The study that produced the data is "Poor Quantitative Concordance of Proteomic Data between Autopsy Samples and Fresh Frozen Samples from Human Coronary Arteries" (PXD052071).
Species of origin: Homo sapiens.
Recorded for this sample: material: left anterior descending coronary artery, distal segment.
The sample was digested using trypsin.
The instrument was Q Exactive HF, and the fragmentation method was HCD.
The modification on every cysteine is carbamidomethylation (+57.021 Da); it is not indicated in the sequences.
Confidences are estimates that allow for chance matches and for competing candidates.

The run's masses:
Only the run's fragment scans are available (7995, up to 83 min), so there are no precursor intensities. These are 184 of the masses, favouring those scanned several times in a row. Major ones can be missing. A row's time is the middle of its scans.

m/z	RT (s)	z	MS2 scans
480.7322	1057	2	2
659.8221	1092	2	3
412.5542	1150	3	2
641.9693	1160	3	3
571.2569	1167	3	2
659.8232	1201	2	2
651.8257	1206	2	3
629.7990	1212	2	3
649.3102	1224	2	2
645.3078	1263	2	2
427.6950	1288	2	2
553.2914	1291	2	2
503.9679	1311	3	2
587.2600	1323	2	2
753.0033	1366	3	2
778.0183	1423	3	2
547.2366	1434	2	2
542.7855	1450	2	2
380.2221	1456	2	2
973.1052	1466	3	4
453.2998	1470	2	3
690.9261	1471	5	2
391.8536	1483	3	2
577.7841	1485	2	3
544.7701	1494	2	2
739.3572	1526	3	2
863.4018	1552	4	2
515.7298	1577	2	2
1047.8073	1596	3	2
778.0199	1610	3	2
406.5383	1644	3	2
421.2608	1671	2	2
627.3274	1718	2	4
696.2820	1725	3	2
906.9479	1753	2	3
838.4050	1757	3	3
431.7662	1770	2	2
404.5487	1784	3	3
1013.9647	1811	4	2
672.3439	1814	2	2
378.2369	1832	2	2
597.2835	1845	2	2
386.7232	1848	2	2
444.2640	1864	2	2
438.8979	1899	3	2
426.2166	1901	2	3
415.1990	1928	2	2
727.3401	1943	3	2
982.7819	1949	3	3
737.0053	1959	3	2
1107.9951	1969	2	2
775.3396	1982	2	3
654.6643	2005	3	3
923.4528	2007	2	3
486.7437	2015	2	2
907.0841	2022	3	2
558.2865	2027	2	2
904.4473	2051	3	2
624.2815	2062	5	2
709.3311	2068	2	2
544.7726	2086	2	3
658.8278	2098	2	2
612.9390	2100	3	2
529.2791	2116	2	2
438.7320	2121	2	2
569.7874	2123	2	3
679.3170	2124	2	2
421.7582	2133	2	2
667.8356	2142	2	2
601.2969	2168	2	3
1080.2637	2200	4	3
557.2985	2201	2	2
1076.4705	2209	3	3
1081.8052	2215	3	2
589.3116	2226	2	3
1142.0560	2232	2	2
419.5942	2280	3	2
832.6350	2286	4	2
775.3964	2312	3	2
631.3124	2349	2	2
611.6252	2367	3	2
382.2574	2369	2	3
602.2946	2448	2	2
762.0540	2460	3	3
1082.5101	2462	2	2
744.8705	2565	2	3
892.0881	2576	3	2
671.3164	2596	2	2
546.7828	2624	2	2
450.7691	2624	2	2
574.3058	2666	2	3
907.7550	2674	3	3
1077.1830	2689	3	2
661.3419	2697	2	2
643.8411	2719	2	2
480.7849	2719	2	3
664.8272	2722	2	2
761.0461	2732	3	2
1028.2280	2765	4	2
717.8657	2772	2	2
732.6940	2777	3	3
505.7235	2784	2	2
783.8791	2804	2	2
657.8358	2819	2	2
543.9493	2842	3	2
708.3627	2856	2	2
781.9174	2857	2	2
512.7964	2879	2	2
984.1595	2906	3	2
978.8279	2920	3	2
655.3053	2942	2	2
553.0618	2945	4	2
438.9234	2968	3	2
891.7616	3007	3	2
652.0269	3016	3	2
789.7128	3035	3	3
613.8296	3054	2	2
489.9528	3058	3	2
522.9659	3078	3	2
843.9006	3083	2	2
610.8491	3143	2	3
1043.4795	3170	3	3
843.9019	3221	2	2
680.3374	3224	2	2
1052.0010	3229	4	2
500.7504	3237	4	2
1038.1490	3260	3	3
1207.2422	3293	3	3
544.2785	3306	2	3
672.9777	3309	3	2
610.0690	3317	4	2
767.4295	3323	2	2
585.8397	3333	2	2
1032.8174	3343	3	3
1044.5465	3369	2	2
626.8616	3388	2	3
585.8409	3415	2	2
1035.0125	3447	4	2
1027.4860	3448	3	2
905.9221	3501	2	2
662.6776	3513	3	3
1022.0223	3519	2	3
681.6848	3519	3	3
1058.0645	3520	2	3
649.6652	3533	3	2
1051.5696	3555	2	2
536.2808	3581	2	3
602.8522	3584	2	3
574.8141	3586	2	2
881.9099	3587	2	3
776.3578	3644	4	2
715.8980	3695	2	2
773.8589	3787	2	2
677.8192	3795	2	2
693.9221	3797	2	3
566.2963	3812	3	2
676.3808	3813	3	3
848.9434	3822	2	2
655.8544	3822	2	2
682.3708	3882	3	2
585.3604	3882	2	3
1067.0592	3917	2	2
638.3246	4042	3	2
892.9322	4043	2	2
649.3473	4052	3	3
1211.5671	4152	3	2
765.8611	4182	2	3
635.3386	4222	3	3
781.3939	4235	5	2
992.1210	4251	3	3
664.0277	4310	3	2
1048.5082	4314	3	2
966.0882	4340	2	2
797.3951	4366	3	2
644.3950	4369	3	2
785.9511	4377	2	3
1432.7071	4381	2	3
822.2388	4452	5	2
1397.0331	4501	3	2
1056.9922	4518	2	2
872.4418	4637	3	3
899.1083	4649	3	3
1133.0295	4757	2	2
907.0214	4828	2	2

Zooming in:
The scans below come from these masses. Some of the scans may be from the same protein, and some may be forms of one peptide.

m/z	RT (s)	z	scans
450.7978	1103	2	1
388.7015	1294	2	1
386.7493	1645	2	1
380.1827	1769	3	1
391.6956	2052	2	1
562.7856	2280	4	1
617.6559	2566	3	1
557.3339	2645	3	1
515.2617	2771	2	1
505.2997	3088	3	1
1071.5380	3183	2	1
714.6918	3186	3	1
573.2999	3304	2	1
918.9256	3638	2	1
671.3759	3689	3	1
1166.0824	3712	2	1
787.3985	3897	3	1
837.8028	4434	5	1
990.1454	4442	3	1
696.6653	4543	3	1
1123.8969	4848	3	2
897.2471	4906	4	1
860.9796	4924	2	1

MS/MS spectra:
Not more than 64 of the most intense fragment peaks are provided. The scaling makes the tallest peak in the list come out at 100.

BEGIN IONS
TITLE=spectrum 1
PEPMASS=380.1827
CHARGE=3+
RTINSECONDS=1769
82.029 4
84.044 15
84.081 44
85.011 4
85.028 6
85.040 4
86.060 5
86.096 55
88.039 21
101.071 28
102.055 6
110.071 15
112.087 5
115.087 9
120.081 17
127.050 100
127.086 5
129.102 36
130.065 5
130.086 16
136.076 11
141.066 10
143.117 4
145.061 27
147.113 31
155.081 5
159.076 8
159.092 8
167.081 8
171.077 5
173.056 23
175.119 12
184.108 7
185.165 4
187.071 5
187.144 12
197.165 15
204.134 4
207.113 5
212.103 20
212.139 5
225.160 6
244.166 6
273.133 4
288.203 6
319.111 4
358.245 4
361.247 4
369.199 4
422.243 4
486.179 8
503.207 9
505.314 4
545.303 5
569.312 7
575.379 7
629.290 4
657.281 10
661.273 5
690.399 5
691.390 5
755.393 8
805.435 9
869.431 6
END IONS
Fragment ions:
84.081  immonium K-NH3
88.039  immonium D
120.081  immonium F
129.102  y1-H2O
130.086  y1-NH3
145.061  a2
147.113  y1
159.092  immonium W
173.056  b2
358.245  y3-CH4SO
422.243  y3
505.314  y4-CH4SO
569.312  y4
691.390  y5-CH4SO
755.393  y5
805.435  y6-CH4SO
869.431  y6
Peptide matches:
1. GDPNWFM[+15.9949]KK	0.99
Protein: Transgelin (TAGLN, Q01995)

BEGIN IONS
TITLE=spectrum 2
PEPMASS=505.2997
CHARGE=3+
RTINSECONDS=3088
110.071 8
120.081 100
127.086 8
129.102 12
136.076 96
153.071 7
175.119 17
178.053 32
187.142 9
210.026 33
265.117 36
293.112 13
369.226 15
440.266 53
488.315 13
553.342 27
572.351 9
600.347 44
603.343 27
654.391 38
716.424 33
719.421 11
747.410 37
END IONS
Fragment ions:
120.081  b2-NH3++
175.119  y1
369.226  y3
440.266  y4
553.342  y5
572.351  a6
600.347  b6
654.391  y6
719.421  a7
747.410  b7
Peptide matches:
1. RVASSVFITLAPPR	0.99
Protein: Filamin-binding LIM protein 1 (FBLIM1, Q8WUP2)

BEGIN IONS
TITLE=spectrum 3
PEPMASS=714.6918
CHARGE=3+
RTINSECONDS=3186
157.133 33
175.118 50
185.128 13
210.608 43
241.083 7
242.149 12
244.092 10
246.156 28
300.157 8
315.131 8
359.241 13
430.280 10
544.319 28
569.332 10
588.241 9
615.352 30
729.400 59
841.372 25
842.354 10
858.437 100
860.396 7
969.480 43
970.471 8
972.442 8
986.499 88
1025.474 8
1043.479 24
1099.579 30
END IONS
Fragment ions:
157.133  a2
175.118  y1
185.128  b2
242.149  int(IQ)
244.092  int(DQ)
246.156  y2
300.157  b3
315.131  int(ADQ)
359.241  y3
430.280  y4
544.319  y5
569.332  int(PSSLAI)
588.241  b5
615.352  y6
729.400  y7
858.437  y8
969.480  y9-NH3
970.471  y18-H2O++
972.442  b9
986.499  y9
1025.474  b10-H2O
1043.479  b10
1099.579  y10
Peptide matches:
1. IADQCPSSLAIQENANALAR	0.99
Protein: Fructose-bisphosphate aldolase B (ALDOB, P05062)

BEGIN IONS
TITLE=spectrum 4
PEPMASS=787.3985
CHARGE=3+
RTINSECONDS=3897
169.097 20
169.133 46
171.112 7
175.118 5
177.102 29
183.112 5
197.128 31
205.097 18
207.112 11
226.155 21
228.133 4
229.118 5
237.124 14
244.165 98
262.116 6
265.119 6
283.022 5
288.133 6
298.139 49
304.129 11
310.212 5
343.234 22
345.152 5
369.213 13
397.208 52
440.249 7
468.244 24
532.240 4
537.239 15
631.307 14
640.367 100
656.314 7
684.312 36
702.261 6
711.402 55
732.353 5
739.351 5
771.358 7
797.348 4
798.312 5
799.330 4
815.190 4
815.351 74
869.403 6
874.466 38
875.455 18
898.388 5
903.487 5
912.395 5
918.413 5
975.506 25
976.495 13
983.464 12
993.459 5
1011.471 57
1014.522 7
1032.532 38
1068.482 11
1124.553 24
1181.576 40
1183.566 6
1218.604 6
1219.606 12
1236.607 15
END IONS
Fragment ions:
169.097  int(AP)
169.133  int(PV-CO)
171.112  int(LG)
177.102  int(GF-CO)
197.128  int(PV)
205.097  int(GF)
226.155  y2-H2O
228.133  b2
229.118  int(EV)
237.124  int(TY-CO)
244.165  y2
262.116  int(GFG)
265.119  int(TY)
298.139  int(PAE)
310.212  int(PVL)
343.234  y3
397.208  int(PAEV)
537.239  b5
640.367  y6
656.314  b12-NH3++
684.312  b6
711.402  y7
797.348  b7-H2O
815.351  b7
874.466  y8
912.395  b8
975.506  y9
993.459  b9-H2O
1011.471  b9
1014.522  y10-H2O
1032.532  y10
1124.553  b10
1181.576  b11
1218.604  y12-H2O
1219.606  y12-NH3
Peptide matches:
1. LNDGHFMPVLGFGTYAPAEVPK	0.99
Protein: Aldo-keto reductase family 1 member C1 (AKR1C1, Q04828) (or a close relative)

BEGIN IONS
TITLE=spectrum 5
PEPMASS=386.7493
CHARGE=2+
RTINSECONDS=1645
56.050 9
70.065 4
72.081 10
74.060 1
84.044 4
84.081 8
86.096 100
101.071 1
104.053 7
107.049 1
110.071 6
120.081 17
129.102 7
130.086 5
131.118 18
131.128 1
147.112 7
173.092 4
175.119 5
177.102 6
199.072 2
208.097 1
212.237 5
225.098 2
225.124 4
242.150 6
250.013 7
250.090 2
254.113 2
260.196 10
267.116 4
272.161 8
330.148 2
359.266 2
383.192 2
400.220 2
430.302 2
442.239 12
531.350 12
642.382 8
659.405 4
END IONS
Fragment ions:
72.081  immonium V
74.060  immonium T
84.044  immonium Q-NH3
84.081  immonium K-NH3
86.096  immonium L/I
101.071  immonium Q
129.102  y1-H2O
130.086  y1-NH3
147.112  y1
173.092  int(TA)
225.124  b2-NH3
242.150  b2
260.196  y2
272.161  int(TAV)
359.266  y3
400.220  int(QTAV)
430.302  y4
531.350  y5
642.382  y6-NH3
659.405  y6
Peptide matches:
1. LQTAVLK	0.99
Protein: Caldesmon (CALD1, Q05682)

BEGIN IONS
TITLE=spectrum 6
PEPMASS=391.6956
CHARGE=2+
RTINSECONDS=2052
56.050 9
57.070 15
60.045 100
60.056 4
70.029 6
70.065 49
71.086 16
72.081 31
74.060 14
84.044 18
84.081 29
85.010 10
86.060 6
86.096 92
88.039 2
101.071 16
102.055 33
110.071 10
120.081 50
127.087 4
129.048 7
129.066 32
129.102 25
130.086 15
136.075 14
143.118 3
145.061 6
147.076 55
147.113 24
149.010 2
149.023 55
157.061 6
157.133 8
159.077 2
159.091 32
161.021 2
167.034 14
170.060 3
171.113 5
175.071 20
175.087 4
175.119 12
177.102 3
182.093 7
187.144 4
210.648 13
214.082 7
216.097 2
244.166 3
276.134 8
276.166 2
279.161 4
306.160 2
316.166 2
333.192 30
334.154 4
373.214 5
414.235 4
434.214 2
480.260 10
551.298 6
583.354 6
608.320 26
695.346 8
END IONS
Fragment ions:
60.045  a1
84.081  immonium K-NH3
120.081  immonium F
129.102  y1-H2O
130.086  y1-NH3
147.076  a2
147.113  y1
157.061  b2-H2O
159.091  immonium W
175.071  b2
214.082  b3-H2O
216.097  int(SGA)
276.134  int(GAF)
316.166  y2-NH3
333.192  y2
480.260  y3
551.298  y4
608.320  y5
695.346  y6
Peptide matches:
1. SSGAFWK	0.99
Protein: Zinc-alpha-2-glycoprotein (AZGP1, P25311)

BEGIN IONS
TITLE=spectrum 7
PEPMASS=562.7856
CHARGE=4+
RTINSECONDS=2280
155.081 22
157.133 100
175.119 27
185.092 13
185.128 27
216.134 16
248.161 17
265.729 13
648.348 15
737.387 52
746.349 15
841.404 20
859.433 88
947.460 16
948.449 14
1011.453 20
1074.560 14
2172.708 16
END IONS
Fragment ions:
157.133  a2
185.092  int(PS)
185.128  b2
216.134  int(SK)
248.161  y2
841.404  y8-H2O
859.433  b8
1074.560  y10
Peptide matches:
1. IASGRPYNPSMSKPDGWGVTK	0.60
2. something else	0.40
Protein: Betaine--homocysteine S-methyltransferase 1 (BHMT, Q93088), if the peptide is right

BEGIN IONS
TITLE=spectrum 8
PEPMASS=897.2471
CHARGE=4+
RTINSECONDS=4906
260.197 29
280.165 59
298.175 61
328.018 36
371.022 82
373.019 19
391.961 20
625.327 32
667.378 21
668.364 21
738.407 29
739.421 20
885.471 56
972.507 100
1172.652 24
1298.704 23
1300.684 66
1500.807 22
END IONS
Fragment ions:
260.197  y2
280.165  int(SPL-H2O)
298.175  int(SPL)
625.327  b6
738.407  b7
885.471  b8
972.507  b9
1298.704  y12
Peptide matches:
1. APDKNVIFSPLSISTALAFLSLGAHN[+0.9840]TTLTEILK picked at isotope +2	0.55
2. something else	0.45
Protein: Alpha-1-antichymotrypsin (SERPINA3, P01011), if the peptide is right

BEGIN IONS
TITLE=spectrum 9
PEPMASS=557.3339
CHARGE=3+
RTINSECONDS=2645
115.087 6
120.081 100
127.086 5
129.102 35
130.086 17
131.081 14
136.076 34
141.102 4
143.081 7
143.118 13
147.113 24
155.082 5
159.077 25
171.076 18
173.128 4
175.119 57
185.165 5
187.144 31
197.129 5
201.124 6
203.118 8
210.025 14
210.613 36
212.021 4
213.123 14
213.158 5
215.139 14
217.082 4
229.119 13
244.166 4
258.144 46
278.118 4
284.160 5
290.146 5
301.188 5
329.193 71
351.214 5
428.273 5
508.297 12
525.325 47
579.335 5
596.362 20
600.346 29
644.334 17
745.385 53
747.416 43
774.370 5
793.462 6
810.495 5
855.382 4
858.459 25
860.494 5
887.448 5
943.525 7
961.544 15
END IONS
Relative to scan 2, this peptide measures about 156.10 Da heavier. Recurring here: scan 2's b6, b7 and y1. Shifted by that mass: scan 2's y3 to 525.325 (y4 here), y4 to 596.362 (y5 here), y6 to 810.495 (y7 here).
Fragment ions:
120.081  b2-NH3++
175.119  y1
258.144  int(VAS)
351.214  int(PPR)
428.273  y3
508.297  y4-NH3
525.325  y4
579.335  y5-NH3
596.362  y5
600.346  b6
747.416  b7
793.462  y7-NH3
810.495  y7
860.494  b8
961.544  b9
Peptide matches:
1. RVASSVFITLAPPRR	0.99
Protein: Filamin-binding LIM protein 1 (FBLIM1, Q8WUP2)

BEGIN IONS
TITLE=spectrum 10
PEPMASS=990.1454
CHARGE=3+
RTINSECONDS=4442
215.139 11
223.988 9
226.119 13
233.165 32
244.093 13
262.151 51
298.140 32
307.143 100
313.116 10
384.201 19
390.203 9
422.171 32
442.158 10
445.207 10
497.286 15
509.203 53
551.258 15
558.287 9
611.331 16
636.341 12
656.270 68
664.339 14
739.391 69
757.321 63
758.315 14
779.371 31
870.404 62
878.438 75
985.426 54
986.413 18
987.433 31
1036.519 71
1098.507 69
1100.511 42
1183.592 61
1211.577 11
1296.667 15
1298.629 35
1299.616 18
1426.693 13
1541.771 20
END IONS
Fragment ions:
215.139  int(LT)
226.119  int(QP)
244.093  int(DQ)
298.140  int(PAE)
307.143  y2
384.201  b3
390.203  int(EFI)
422.171  y3
445.207  int(PAEF)
497.286  b4
509.203  y4
611.331  b5
656.270  y5
739.391  b6
757.321  y6
870.404  y7
985.426  y8
1036.519  b9
1098.507  y9
1183.592  b10
1296.667  b11
1298.629  y11
1426.693  y12
Peptide matches:
1. VFHINQPAEFIEDQSILN[+0.9840]LTFSDCK picked at isotope +2	0.90
Protein: Cadherin-13 (CDH13, P55290)

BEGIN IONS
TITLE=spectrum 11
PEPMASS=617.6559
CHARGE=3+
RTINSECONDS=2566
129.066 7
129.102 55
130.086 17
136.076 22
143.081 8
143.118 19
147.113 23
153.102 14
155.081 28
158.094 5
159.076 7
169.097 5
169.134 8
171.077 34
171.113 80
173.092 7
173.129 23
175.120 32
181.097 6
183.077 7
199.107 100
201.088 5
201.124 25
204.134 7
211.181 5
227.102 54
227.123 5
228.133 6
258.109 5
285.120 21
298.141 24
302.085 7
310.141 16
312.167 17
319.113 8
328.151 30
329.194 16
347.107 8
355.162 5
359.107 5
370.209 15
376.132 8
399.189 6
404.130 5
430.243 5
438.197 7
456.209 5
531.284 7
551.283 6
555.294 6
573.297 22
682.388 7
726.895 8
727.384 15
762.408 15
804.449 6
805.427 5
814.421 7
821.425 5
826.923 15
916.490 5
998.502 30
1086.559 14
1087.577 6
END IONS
Fragment ions:
129.066  int(AG)
155.081  int(PG)
158.094  y1-NH3
171.113  a2
173.092  int(EA-CO)
175.120  y1
181.097  b2-H2O
183.077  int(EA-H2O)
199.107  b2
201.088  int(EA)
227.102  int(PE)
258.109  int(EAG)
298.141  int(PEA)
310.141  b3-H2O
312.167  y3-NH3
328.151  b3
329.194  y3
355.162  int(PEAG)
399.189  b4
430.243  y4
438.197  b5-H2O
456.209  b5
531.284  y5
551.283  b6-H2O
726.895  y14++
762.408  y15++
814.421  y7
826.923  y16++
998.502  y9
Peptide matches:
1. TPEAGLAGRPSPWTTPGR	0.99
Protein: Filamin-binding LIM protein 1 (FBLIM1, Q8WUP2)

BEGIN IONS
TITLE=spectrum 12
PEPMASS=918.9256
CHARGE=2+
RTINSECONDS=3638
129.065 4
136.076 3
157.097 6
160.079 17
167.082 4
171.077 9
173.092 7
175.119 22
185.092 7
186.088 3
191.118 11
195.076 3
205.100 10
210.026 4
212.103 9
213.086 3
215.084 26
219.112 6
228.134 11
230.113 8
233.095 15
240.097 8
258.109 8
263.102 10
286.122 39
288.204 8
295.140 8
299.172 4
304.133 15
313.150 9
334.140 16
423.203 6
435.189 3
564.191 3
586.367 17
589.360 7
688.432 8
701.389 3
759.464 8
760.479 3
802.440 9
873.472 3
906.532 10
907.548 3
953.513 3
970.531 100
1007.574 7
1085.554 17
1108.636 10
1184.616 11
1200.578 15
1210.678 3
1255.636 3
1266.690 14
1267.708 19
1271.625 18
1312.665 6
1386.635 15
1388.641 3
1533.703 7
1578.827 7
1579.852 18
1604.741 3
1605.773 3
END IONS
Fragment ions:
173.092  int(TA)
175.119  y1
185.092  int(DP-CO)
186.088  int(NA)
191.118  int(AF-CO)
205.100  a2
213.086  int(DP)
215.084  b2-H2O
219.112  int(AF)
233.095  b2
263.102  int(FD)
286.122  b3-H2O
288.204  y2
299.172  int(NAL)
304.133  b3
334.140  int(AFD)
435.189  int(TAFD)
586.367  y5
701.389  y6
802.440  y7
873.472  y8
953.513  y9-NH3
970.531  y9
1085.554  y10
1200.578  y11
1271.625  y12
1386.635  y13
1533.703  y14
1604.741  y15
Peptide matches:
1. MTAFDADDPATDNALLR	0.99
Protein: Cadherin-13 (CDH13, P55290)

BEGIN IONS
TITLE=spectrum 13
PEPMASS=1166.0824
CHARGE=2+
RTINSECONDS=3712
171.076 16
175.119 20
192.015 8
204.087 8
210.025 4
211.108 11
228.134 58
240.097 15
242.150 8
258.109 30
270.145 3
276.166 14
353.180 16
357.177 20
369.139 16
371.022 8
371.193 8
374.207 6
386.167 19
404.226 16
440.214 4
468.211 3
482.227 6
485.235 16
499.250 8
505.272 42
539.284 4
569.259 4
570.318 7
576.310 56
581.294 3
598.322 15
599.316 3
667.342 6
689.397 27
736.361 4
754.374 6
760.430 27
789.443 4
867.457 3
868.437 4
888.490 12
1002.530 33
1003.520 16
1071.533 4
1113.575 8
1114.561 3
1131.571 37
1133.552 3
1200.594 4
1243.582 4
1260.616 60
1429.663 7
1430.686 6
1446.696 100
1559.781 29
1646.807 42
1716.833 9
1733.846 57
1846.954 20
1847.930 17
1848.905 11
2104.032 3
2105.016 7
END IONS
Fragment ions:
175.119  y1
211.108  b2-NH3
228.134  b2
240.097  int(QE-H2O)
242.150  int(QL)
258.109  int(QE)
276.166  y2
353.180  int(EQL-H2O)
357.177  b3
371.193  int(EQL)
386.167  int(QEQ)
404.226  y3
468.211  b4-NH3
485.235  b4
499.250  int(QEQL)
505.272  y4
576.310  y5
581.294  b5-NH3
598.322  b5
667.342  b6-H2O
689.397  y6
754.374  b7-H2O
760.430  y7
867.457  b8-H2O
868.437  b8-NH3
888.490  y8
1002.530  y9
1071.533  b9
1113.575  y10-H2O
1114.561  y10-NH3
1131.571  y10
1200.594  b10
1243.582  y11-NH3
1260.616  y11
1429.663  y12-NH3
1446.696  y12
1559.781  y13
1646.807  y14
1716.833  y15-NH3
1733.846  y15
2104.032  y18
Peptide matches:
1. VQEQLSSLWEENQALATQTR	0.99
Protein: Laminin subunit alpha-5 (LAMA5, O15230)

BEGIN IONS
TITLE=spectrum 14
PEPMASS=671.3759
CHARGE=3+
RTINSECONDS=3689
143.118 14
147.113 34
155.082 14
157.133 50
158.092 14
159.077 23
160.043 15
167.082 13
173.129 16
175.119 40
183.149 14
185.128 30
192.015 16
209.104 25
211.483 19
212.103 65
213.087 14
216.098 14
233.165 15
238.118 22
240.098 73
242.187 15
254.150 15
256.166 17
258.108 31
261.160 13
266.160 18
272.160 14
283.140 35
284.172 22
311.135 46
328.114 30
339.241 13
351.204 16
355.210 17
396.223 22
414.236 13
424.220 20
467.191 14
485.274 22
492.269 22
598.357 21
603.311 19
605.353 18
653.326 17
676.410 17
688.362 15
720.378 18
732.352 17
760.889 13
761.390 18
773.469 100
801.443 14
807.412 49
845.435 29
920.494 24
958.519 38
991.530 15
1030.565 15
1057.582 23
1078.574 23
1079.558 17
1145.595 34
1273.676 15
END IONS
Fragment ions:
158.092  y1-NH3
175.119  y1
240.098  b2-H2O
256.166  int(AIA)
258.108  b2
311.135  b3-H2O
424.220  b4-H2O
485.274  int(LKDQ)
676.410  y6
688.362  b13-H2O++
773.469  y7
1030.565  y9
1145.595  y10
1273.676  y11
Peptide matches:
1. EQAIALLKDQEPGAFIIR	0.90
Protein: Tensin-1 (TNS1, Q9HBL0)

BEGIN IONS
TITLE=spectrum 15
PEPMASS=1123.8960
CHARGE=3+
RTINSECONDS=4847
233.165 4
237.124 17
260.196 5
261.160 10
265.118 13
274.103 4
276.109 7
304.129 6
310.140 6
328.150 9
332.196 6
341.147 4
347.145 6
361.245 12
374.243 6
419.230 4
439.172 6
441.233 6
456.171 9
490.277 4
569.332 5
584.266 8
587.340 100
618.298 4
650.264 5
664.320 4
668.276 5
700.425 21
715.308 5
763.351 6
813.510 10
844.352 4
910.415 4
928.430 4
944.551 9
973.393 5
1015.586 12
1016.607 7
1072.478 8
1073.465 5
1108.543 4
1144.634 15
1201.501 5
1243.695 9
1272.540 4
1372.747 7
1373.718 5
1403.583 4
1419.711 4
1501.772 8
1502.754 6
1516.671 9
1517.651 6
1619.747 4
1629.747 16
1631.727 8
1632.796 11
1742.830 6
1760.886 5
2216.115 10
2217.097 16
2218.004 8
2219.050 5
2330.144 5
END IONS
Fragment ions:
233.165  int(LF-CO)
237.124  a2
260.196  y2
261.160  int(LF)
265.118  b2
274.103  int(TGN[+0.9840])
304.129  b3-H2O
310.140  int(PET-H2O)
328.150  int(PET)
332.196  int(ALF)
341.147  int(PDQ)
361.245  y3
374.243  int(LFI)
419.230  int(SALF)
441.233  int(LPET)
456.171  int(PDQD)
569.332  y5-H2O
584.266  int(PDQDK)
587.340  y5
700.425  y6
715.308  int(PDQDKM)
813.510  y7
944.551  y8
1015.586  y9
1108.543  y19++
1144.634  y10
1243.695  y11
1372.747  y12
1501.772  y13
2216.115  y19
Peptide matches:
1. YTGN[+0.9840]ASALFILPDQDKMEEVEAMLLPETLK picked at isotope +2	0.70
2. YTGNASALFILPDQDKMEEVEAMLLPETLK picked at isotope +3	0.10
3. YTGNASALFILPDQ[+0.9840]DKMEEVEAMLLPETLK picked at isotope +2	0.10
Protein: Alpha-1-antichymotrypsin (SERPINA3, P01011)

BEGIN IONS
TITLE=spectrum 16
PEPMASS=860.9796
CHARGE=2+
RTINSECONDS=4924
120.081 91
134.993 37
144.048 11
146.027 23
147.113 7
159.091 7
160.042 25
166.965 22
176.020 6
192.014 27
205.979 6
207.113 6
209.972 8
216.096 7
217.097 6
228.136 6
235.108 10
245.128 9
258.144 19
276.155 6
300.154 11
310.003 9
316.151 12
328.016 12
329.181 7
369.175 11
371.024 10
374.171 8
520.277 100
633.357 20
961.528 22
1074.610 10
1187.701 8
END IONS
Fragment ions:
120.081  immonium F
147.113  y1
207.113  a2
216.096  int(TN)
217.097  b2-H2O
228.136  int(NI)
235.108  b2
245.128  int(PF)
258.144  y2-H2O
276.155  y2
300.154  int(LDA)
316.151  int(SLD)
329.181  int(ITN)
374.171  int(PFE)
520.277  y4
633.357  y5
961.528  y8
1074.610  y9
1187.701  y10
Peptide matches:
1. FSLDALITNILPFEK	0.99
Protein: Alcohol dehydrogenase 1C (ADH1C, P00326)

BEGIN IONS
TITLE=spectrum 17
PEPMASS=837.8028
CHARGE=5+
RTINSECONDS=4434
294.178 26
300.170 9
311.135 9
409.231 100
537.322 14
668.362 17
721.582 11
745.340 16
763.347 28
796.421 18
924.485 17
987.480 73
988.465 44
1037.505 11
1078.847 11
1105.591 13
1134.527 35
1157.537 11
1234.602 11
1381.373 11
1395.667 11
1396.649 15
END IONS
Fragment ions:
409.231  y3
537.322  y4
668.362  y5
796.421  y6
924.485  y7
1395.667  y11
Peptide matches:
1. TQAGFADGAPHYVAFYSN[+0.9840]ATGVWLYVDDQLQQMKPHR picked at isotope +2	0.30
2. TQAGFADGAPHYVAFYSNATGVWLYVDDQLQQMKPHR picked at isotope +3	0.10
3. TQ[+0.9840]AGFADGAPHYVAFYSNATGVWLYVDDQLQQMKPHR picked at isotope +2	0.10
4. TQAGFADGAPHYVAFYSNATGVWLYVDDQ[+0.9840]LQQMKPHR picked at isotope +2	0.05
5. something else	0.45
Protein: Laminin subunit alpha-5 (LAMA5, O15230), if the peptide is right

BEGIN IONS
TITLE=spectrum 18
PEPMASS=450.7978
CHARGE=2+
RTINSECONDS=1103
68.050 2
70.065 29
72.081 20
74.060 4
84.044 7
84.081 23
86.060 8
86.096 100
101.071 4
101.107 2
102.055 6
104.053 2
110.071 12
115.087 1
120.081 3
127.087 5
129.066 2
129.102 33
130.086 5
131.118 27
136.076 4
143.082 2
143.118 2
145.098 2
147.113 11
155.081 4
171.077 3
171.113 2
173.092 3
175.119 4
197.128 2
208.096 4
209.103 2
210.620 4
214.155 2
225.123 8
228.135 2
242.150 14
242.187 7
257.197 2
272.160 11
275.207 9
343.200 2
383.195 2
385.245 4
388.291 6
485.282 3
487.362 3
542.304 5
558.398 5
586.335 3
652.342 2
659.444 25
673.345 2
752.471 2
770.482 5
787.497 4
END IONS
Compared with scan 5, this peptide measures about 128.10 Da heavier. Recurring here: scan 5's b2 and y1. Moved by the same mass: scan 5's y2 to 388.291 (y3 here), y3 to 487.362 (y4 here), y4 to 558.398 (y5 here), y5 to 659.444 (y6 here), y6 to 787.497 (y7 here).
Fragment ions:
72.081  immonium V
74.060  immonium T
84.044  immonium Q-NH3
84.081  immonium K-NH3
86.096  immonium L/I
101.071  immonium Q
101.107  immonium K
129.102  y1-H2O
130.086  y1-NH3
143.118  int(AV-CO)
145.098  int(TA-CO)
147.113  y1
155.081  int(TA-H2O)
171.113  int(AV)
173.092  int(TA)
214.155  a2
225.123  b2-NH3
242.150  b2
242.187  int(LK)
257.197  y2-H2O
272.160  int(TAV)
275.207  y2
343.200  b3
385.245  y7-H2O++
388.291  y3
487.362  y4
558.398  y5
659.444  y6
770.482  y7-NH3
787.497  y7
Peptide matches:
1. LQTAVLKK	0.99
Protein: Caldesmon (CALD1, Q05682)

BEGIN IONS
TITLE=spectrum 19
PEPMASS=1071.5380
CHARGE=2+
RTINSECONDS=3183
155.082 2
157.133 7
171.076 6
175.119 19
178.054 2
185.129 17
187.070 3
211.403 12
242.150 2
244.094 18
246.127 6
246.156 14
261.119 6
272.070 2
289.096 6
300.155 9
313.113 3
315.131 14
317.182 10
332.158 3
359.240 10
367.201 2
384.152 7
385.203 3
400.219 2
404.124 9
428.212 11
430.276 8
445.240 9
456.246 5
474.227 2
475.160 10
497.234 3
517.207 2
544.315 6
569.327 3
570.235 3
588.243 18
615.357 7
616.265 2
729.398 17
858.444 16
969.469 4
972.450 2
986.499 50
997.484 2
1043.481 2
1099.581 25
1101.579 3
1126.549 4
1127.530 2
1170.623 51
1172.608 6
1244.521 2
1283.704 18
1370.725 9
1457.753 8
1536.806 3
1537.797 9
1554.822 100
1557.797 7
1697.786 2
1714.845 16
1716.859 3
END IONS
The same neutral mass as scan 3, in a different charge state and at about the same time. Shared peaks include that scan's y3, y4, y5, y6, y7, y8, y9 and y10.
Fragment ions:
157.133  a2
175.119  y1
185.129  b2
187.070  int(AD)
242.150  int(IQ)
244.094  int(DQ)
246.156  y2
289.096  int(QC)
300.155  b3
315.131  int(ADQ)
359.240  y3
400.219  a4
404.124  int(DQC)
428.212  b4
430.276  y4
456.246  int(PSSLA)
475.160  int(ADQC)
544.315  y5
569.327  int(PSSLAI)
570.235  b5-H2O
588.243  b5
615.357  y6
729.398  y7
858.444  y8
969.469  y9-NH3
972.450  b9
986.499  y9
1043.481  b10
1099.581  y10
1170.623  y11
1283.704  y12
1370.725  y13
1457.753  y14
1536.806  y15-H2O
1537.797  y15-NH3
1554.822  y15
1714.845  y16
Peptide matches:
1. IADQCPSSLAIQENANALAR	0.99
Protein: Fructose-bisphosphate aldolase B (ALDOB, P05062)

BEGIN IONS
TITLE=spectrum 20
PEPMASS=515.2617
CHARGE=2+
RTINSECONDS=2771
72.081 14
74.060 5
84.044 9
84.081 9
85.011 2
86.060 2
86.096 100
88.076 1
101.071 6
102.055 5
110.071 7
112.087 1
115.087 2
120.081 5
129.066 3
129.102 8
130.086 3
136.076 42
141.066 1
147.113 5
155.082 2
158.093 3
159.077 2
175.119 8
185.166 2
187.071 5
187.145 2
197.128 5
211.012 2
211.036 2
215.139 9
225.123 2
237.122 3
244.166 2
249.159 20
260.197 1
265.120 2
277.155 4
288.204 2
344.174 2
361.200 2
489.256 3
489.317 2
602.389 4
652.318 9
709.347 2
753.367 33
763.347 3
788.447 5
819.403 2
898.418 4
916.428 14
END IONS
Fragment ions:
74.060  immonium T
84.044  immonium Q-NH3
86.096  immonium L/I
101.071  immonium Q
112.087  immonium R-NH3
136.076  immonium Y
158.093  y1-NH3
175.119  y1
237.122  int(YT-CO)
249.159  a2
265.120  int(YT)
277.155  b2
344.174  y2-NH3
361.200  y2
489.256  y3
652.318  y4
753.367  y5
898.418  y6-H2O
916.428  y6
Peptide matches:
1. IYTYQWR	0.99
Protein: Nidogen-1 (NID1, P14543)

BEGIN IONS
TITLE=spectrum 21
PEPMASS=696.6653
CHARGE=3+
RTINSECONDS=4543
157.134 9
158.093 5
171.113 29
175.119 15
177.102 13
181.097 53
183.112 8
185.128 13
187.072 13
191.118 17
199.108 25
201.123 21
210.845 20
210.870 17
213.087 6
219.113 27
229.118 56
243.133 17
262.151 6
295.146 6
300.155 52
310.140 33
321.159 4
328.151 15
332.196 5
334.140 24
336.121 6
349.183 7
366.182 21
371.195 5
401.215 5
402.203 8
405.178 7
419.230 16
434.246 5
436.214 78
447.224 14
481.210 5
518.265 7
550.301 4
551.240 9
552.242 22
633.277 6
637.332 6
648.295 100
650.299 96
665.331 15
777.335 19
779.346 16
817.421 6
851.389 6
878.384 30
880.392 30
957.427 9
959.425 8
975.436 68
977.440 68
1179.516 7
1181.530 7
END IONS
Fragment ions:
157.134  int(AL-CO)
158.093  y1-NH3
171.113  int(PT-CO)
175.119  y1
181.097  int(PT-H2O)
185.128  int(AL)
187.072  int(DA)
191.118  int(AF-CO)
199.108  int(PT)
201.123  a2
213.087  int(PN[+0.9840])
219.113  int(AF)
229.118  b2
243.133  int(LE)
262.151  y2
295.146  int(FF)
300.155  b3
310.140  int(PTE-H2O)
328.151  int(PTE)
332.196  int(FAL)
334.140  int(DAF)
349.183  y3
366.182  int(AFF)
371.195  int(ALEG)
419.230  a4
436.214  y4
447.224  b4
481.210  int(DAFF)
551.240  y5
552.242  y5 13C
637.332  a6
648.295  y6
665.331  b6
777.335  y7
878.384  y8
957.427  y9-H2O
975.436  y9
1179.516  y11
Peptide matches:
1. LDAFFALEGFPTEPN[+0.9840]SSSR picked at isotope +2	0.90
Protein: Extracellular superoxide dismutase [Cu-Zn] (SOD3, P08294)

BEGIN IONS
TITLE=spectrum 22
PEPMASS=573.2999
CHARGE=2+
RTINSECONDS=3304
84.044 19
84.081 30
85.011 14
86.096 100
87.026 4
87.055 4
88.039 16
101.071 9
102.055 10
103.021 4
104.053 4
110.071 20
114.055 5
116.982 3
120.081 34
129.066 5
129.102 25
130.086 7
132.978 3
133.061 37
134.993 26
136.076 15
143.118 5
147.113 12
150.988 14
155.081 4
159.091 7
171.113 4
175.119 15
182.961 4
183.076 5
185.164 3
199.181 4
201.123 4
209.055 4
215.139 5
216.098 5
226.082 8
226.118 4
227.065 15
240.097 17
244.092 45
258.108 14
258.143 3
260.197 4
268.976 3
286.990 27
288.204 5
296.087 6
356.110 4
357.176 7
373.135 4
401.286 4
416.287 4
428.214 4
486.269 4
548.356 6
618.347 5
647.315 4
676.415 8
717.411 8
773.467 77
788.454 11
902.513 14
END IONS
Relative to scan 14, this peptide measures about 866.52 Da lighter. The peaks in common include that scan's y1, y6 and y7.
Fragment ions:
84.044  immonium E-H2O
86.096  immonium L/I
88.039  a1
101.071  immonium Q
102.055  immonium E
120.081  immonium F
129.066  int(GA)
155.081  int(PG)
175.119  y1
216.098  a2
226.082  b2-H2O
226.118  int(PGA)
227.065  b2-NH3
240.097  int(QE-H2O)
244.092  b2
258.108  int(QE)
288.204  y2
356.110  b3-NH3
373.135  b3
401.286  y3
486.269  int(PGAFI)
548.356  y4
676.415  y6
773.467  y7
902.513  y8
Peptide matches:
1. DQEPGAFIIR	0.99
Protein: Tensin-1 (TNS1, Q9HBL0)

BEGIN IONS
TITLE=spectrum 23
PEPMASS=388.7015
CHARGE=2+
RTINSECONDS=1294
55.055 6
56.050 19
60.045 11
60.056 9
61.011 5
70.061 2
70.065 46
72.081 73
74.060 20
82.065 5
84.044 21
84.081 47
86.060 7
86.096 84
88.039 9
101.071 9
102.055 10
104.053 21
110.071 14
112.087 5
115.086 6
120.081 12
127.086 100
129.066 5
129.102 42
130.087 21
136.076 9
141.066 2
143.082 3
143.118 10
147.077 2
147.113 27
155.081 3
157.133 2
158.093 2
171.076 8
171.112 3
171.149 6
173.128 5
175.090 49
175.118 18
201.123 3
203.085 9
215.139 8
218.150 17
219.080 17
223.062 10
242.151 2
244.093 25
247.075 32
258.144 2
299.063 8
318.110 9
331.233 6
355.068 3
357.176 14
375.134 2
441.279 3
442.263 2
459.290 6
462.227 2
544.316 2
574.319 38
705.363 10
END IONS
Fragment ions:
84.044  immonium Q-NH3
84.081  immonium K-NH3
86.096  immonium L/I
88.039  immonium D
101.071  immonium Q
104.053  immonium M
129.102  y1-H2O
130.087  y1-NH3
147.113  y1
175.090  a2
201.123  y2-NH3
203.085  b2
218.150  y2
318.110  b3
331.233  y3
357.176  int(DQL)
375.134  int(MDQ)
441.279  y4-H2O
442.263  y4-NH3
459.290  y4
574.319  y5
705.363  y6
Peptide matches:
1. AMDQLAK	0.99
Protein: Adipogenesis regulatory factor (ADIRF, Q15847)

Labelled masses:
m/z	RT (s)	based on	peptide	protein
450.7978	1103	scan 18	LQTAVLKK	CALD1
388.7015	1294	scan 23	AMDQLAK	ADIRF
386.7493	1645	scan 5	LQTAVLK	CALD1
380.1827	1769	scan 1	GDPNWFM[+15.9949]KK	TAGLN
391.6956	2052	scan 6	SSGAFWK	AZGP1
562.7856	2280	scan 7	IASGRPYNPSMSKPDGWGVTK (uncertain)	BHMT, if the peptide is right
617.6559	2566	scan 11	TPEAGLAGRPSPWTTPGR	FBLIM1
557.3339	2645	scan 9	RVASSVFITLAPPRR	FBLIM1
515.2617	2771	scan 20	IYTYQWR	NID1
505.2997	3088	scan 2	RVASSVFITLAPPR	FBLIM1
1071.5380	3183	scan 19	IADQCPSSLAIQENANALAR	ALDOB
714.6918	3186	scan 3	IADQCPSSLAIQENANALAR	ALDOB
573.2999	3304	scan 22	DQEPGAFIIR	TNS1
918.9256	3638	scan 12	MTAFDADDPATDNALLR	CDH13
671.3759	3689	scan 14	EQAIALLKDQEPGAFIIR	TNS1
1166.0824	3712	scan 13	VQEQLSSLWEENQALATQTR	LAMA5
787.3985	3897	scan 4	LNDGHFMPVLGFGTYAPAEVPK	AKR1C1 (or a close relative)
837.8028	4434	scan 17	TQAGFADGAPHYVAFYSN[+0.9840]ATGVWLYVDDQLQQMKPHR picked at isotope +2 (only a guess)	LAMA5, if the peptide is right
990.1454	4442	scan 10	VFHINQPAEFIEDQSILN[+0.9840]LTFSDCK picked at isotope +2	CDH13
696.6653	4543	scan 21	LDAFFALEGFPTEPN[+0.9840]SSSR picked at isotope +2	SOD3
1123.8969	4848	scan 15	YTGN[+0.9840]ASALFILPDQDKMEEVEAMLLPETLK picked at isotope +2 (uncertain)	SERPINA3
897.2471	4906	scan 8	APDKNVIFSPLSISTALAFLSLGAHN[+0.9840]TTLTEILK picked at isotope +2 (uncertain)	SERPINA3, if the peptide is right
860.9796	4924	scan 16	FSLDALITNILPFEK	ADH1C

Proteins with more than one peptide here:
- Scans 2, 9 and 11: 3 peptides of Filamin-binding LIM protein 1 (FBLIM1, Q8WUP2). These scans cover residues 8-22 and 51-68 of its 373 residues.
- Scans 5 and 18: 2 peptides of Caldesmon (CALD1, Q05682). These scans cover residues 428-435 of its 793 residues.
- Scans 10 and 12: 2 peptides of Cadherin-13 (CDH13, P55290). These scans cover residues 35-59 and 267-283 of its 713 residues.
- Scans 14 and 22: 2 peptides of Tensin-1 (TNS1, Q9HBL0). These scans cover residues 1575-1592 of its 1839 residues.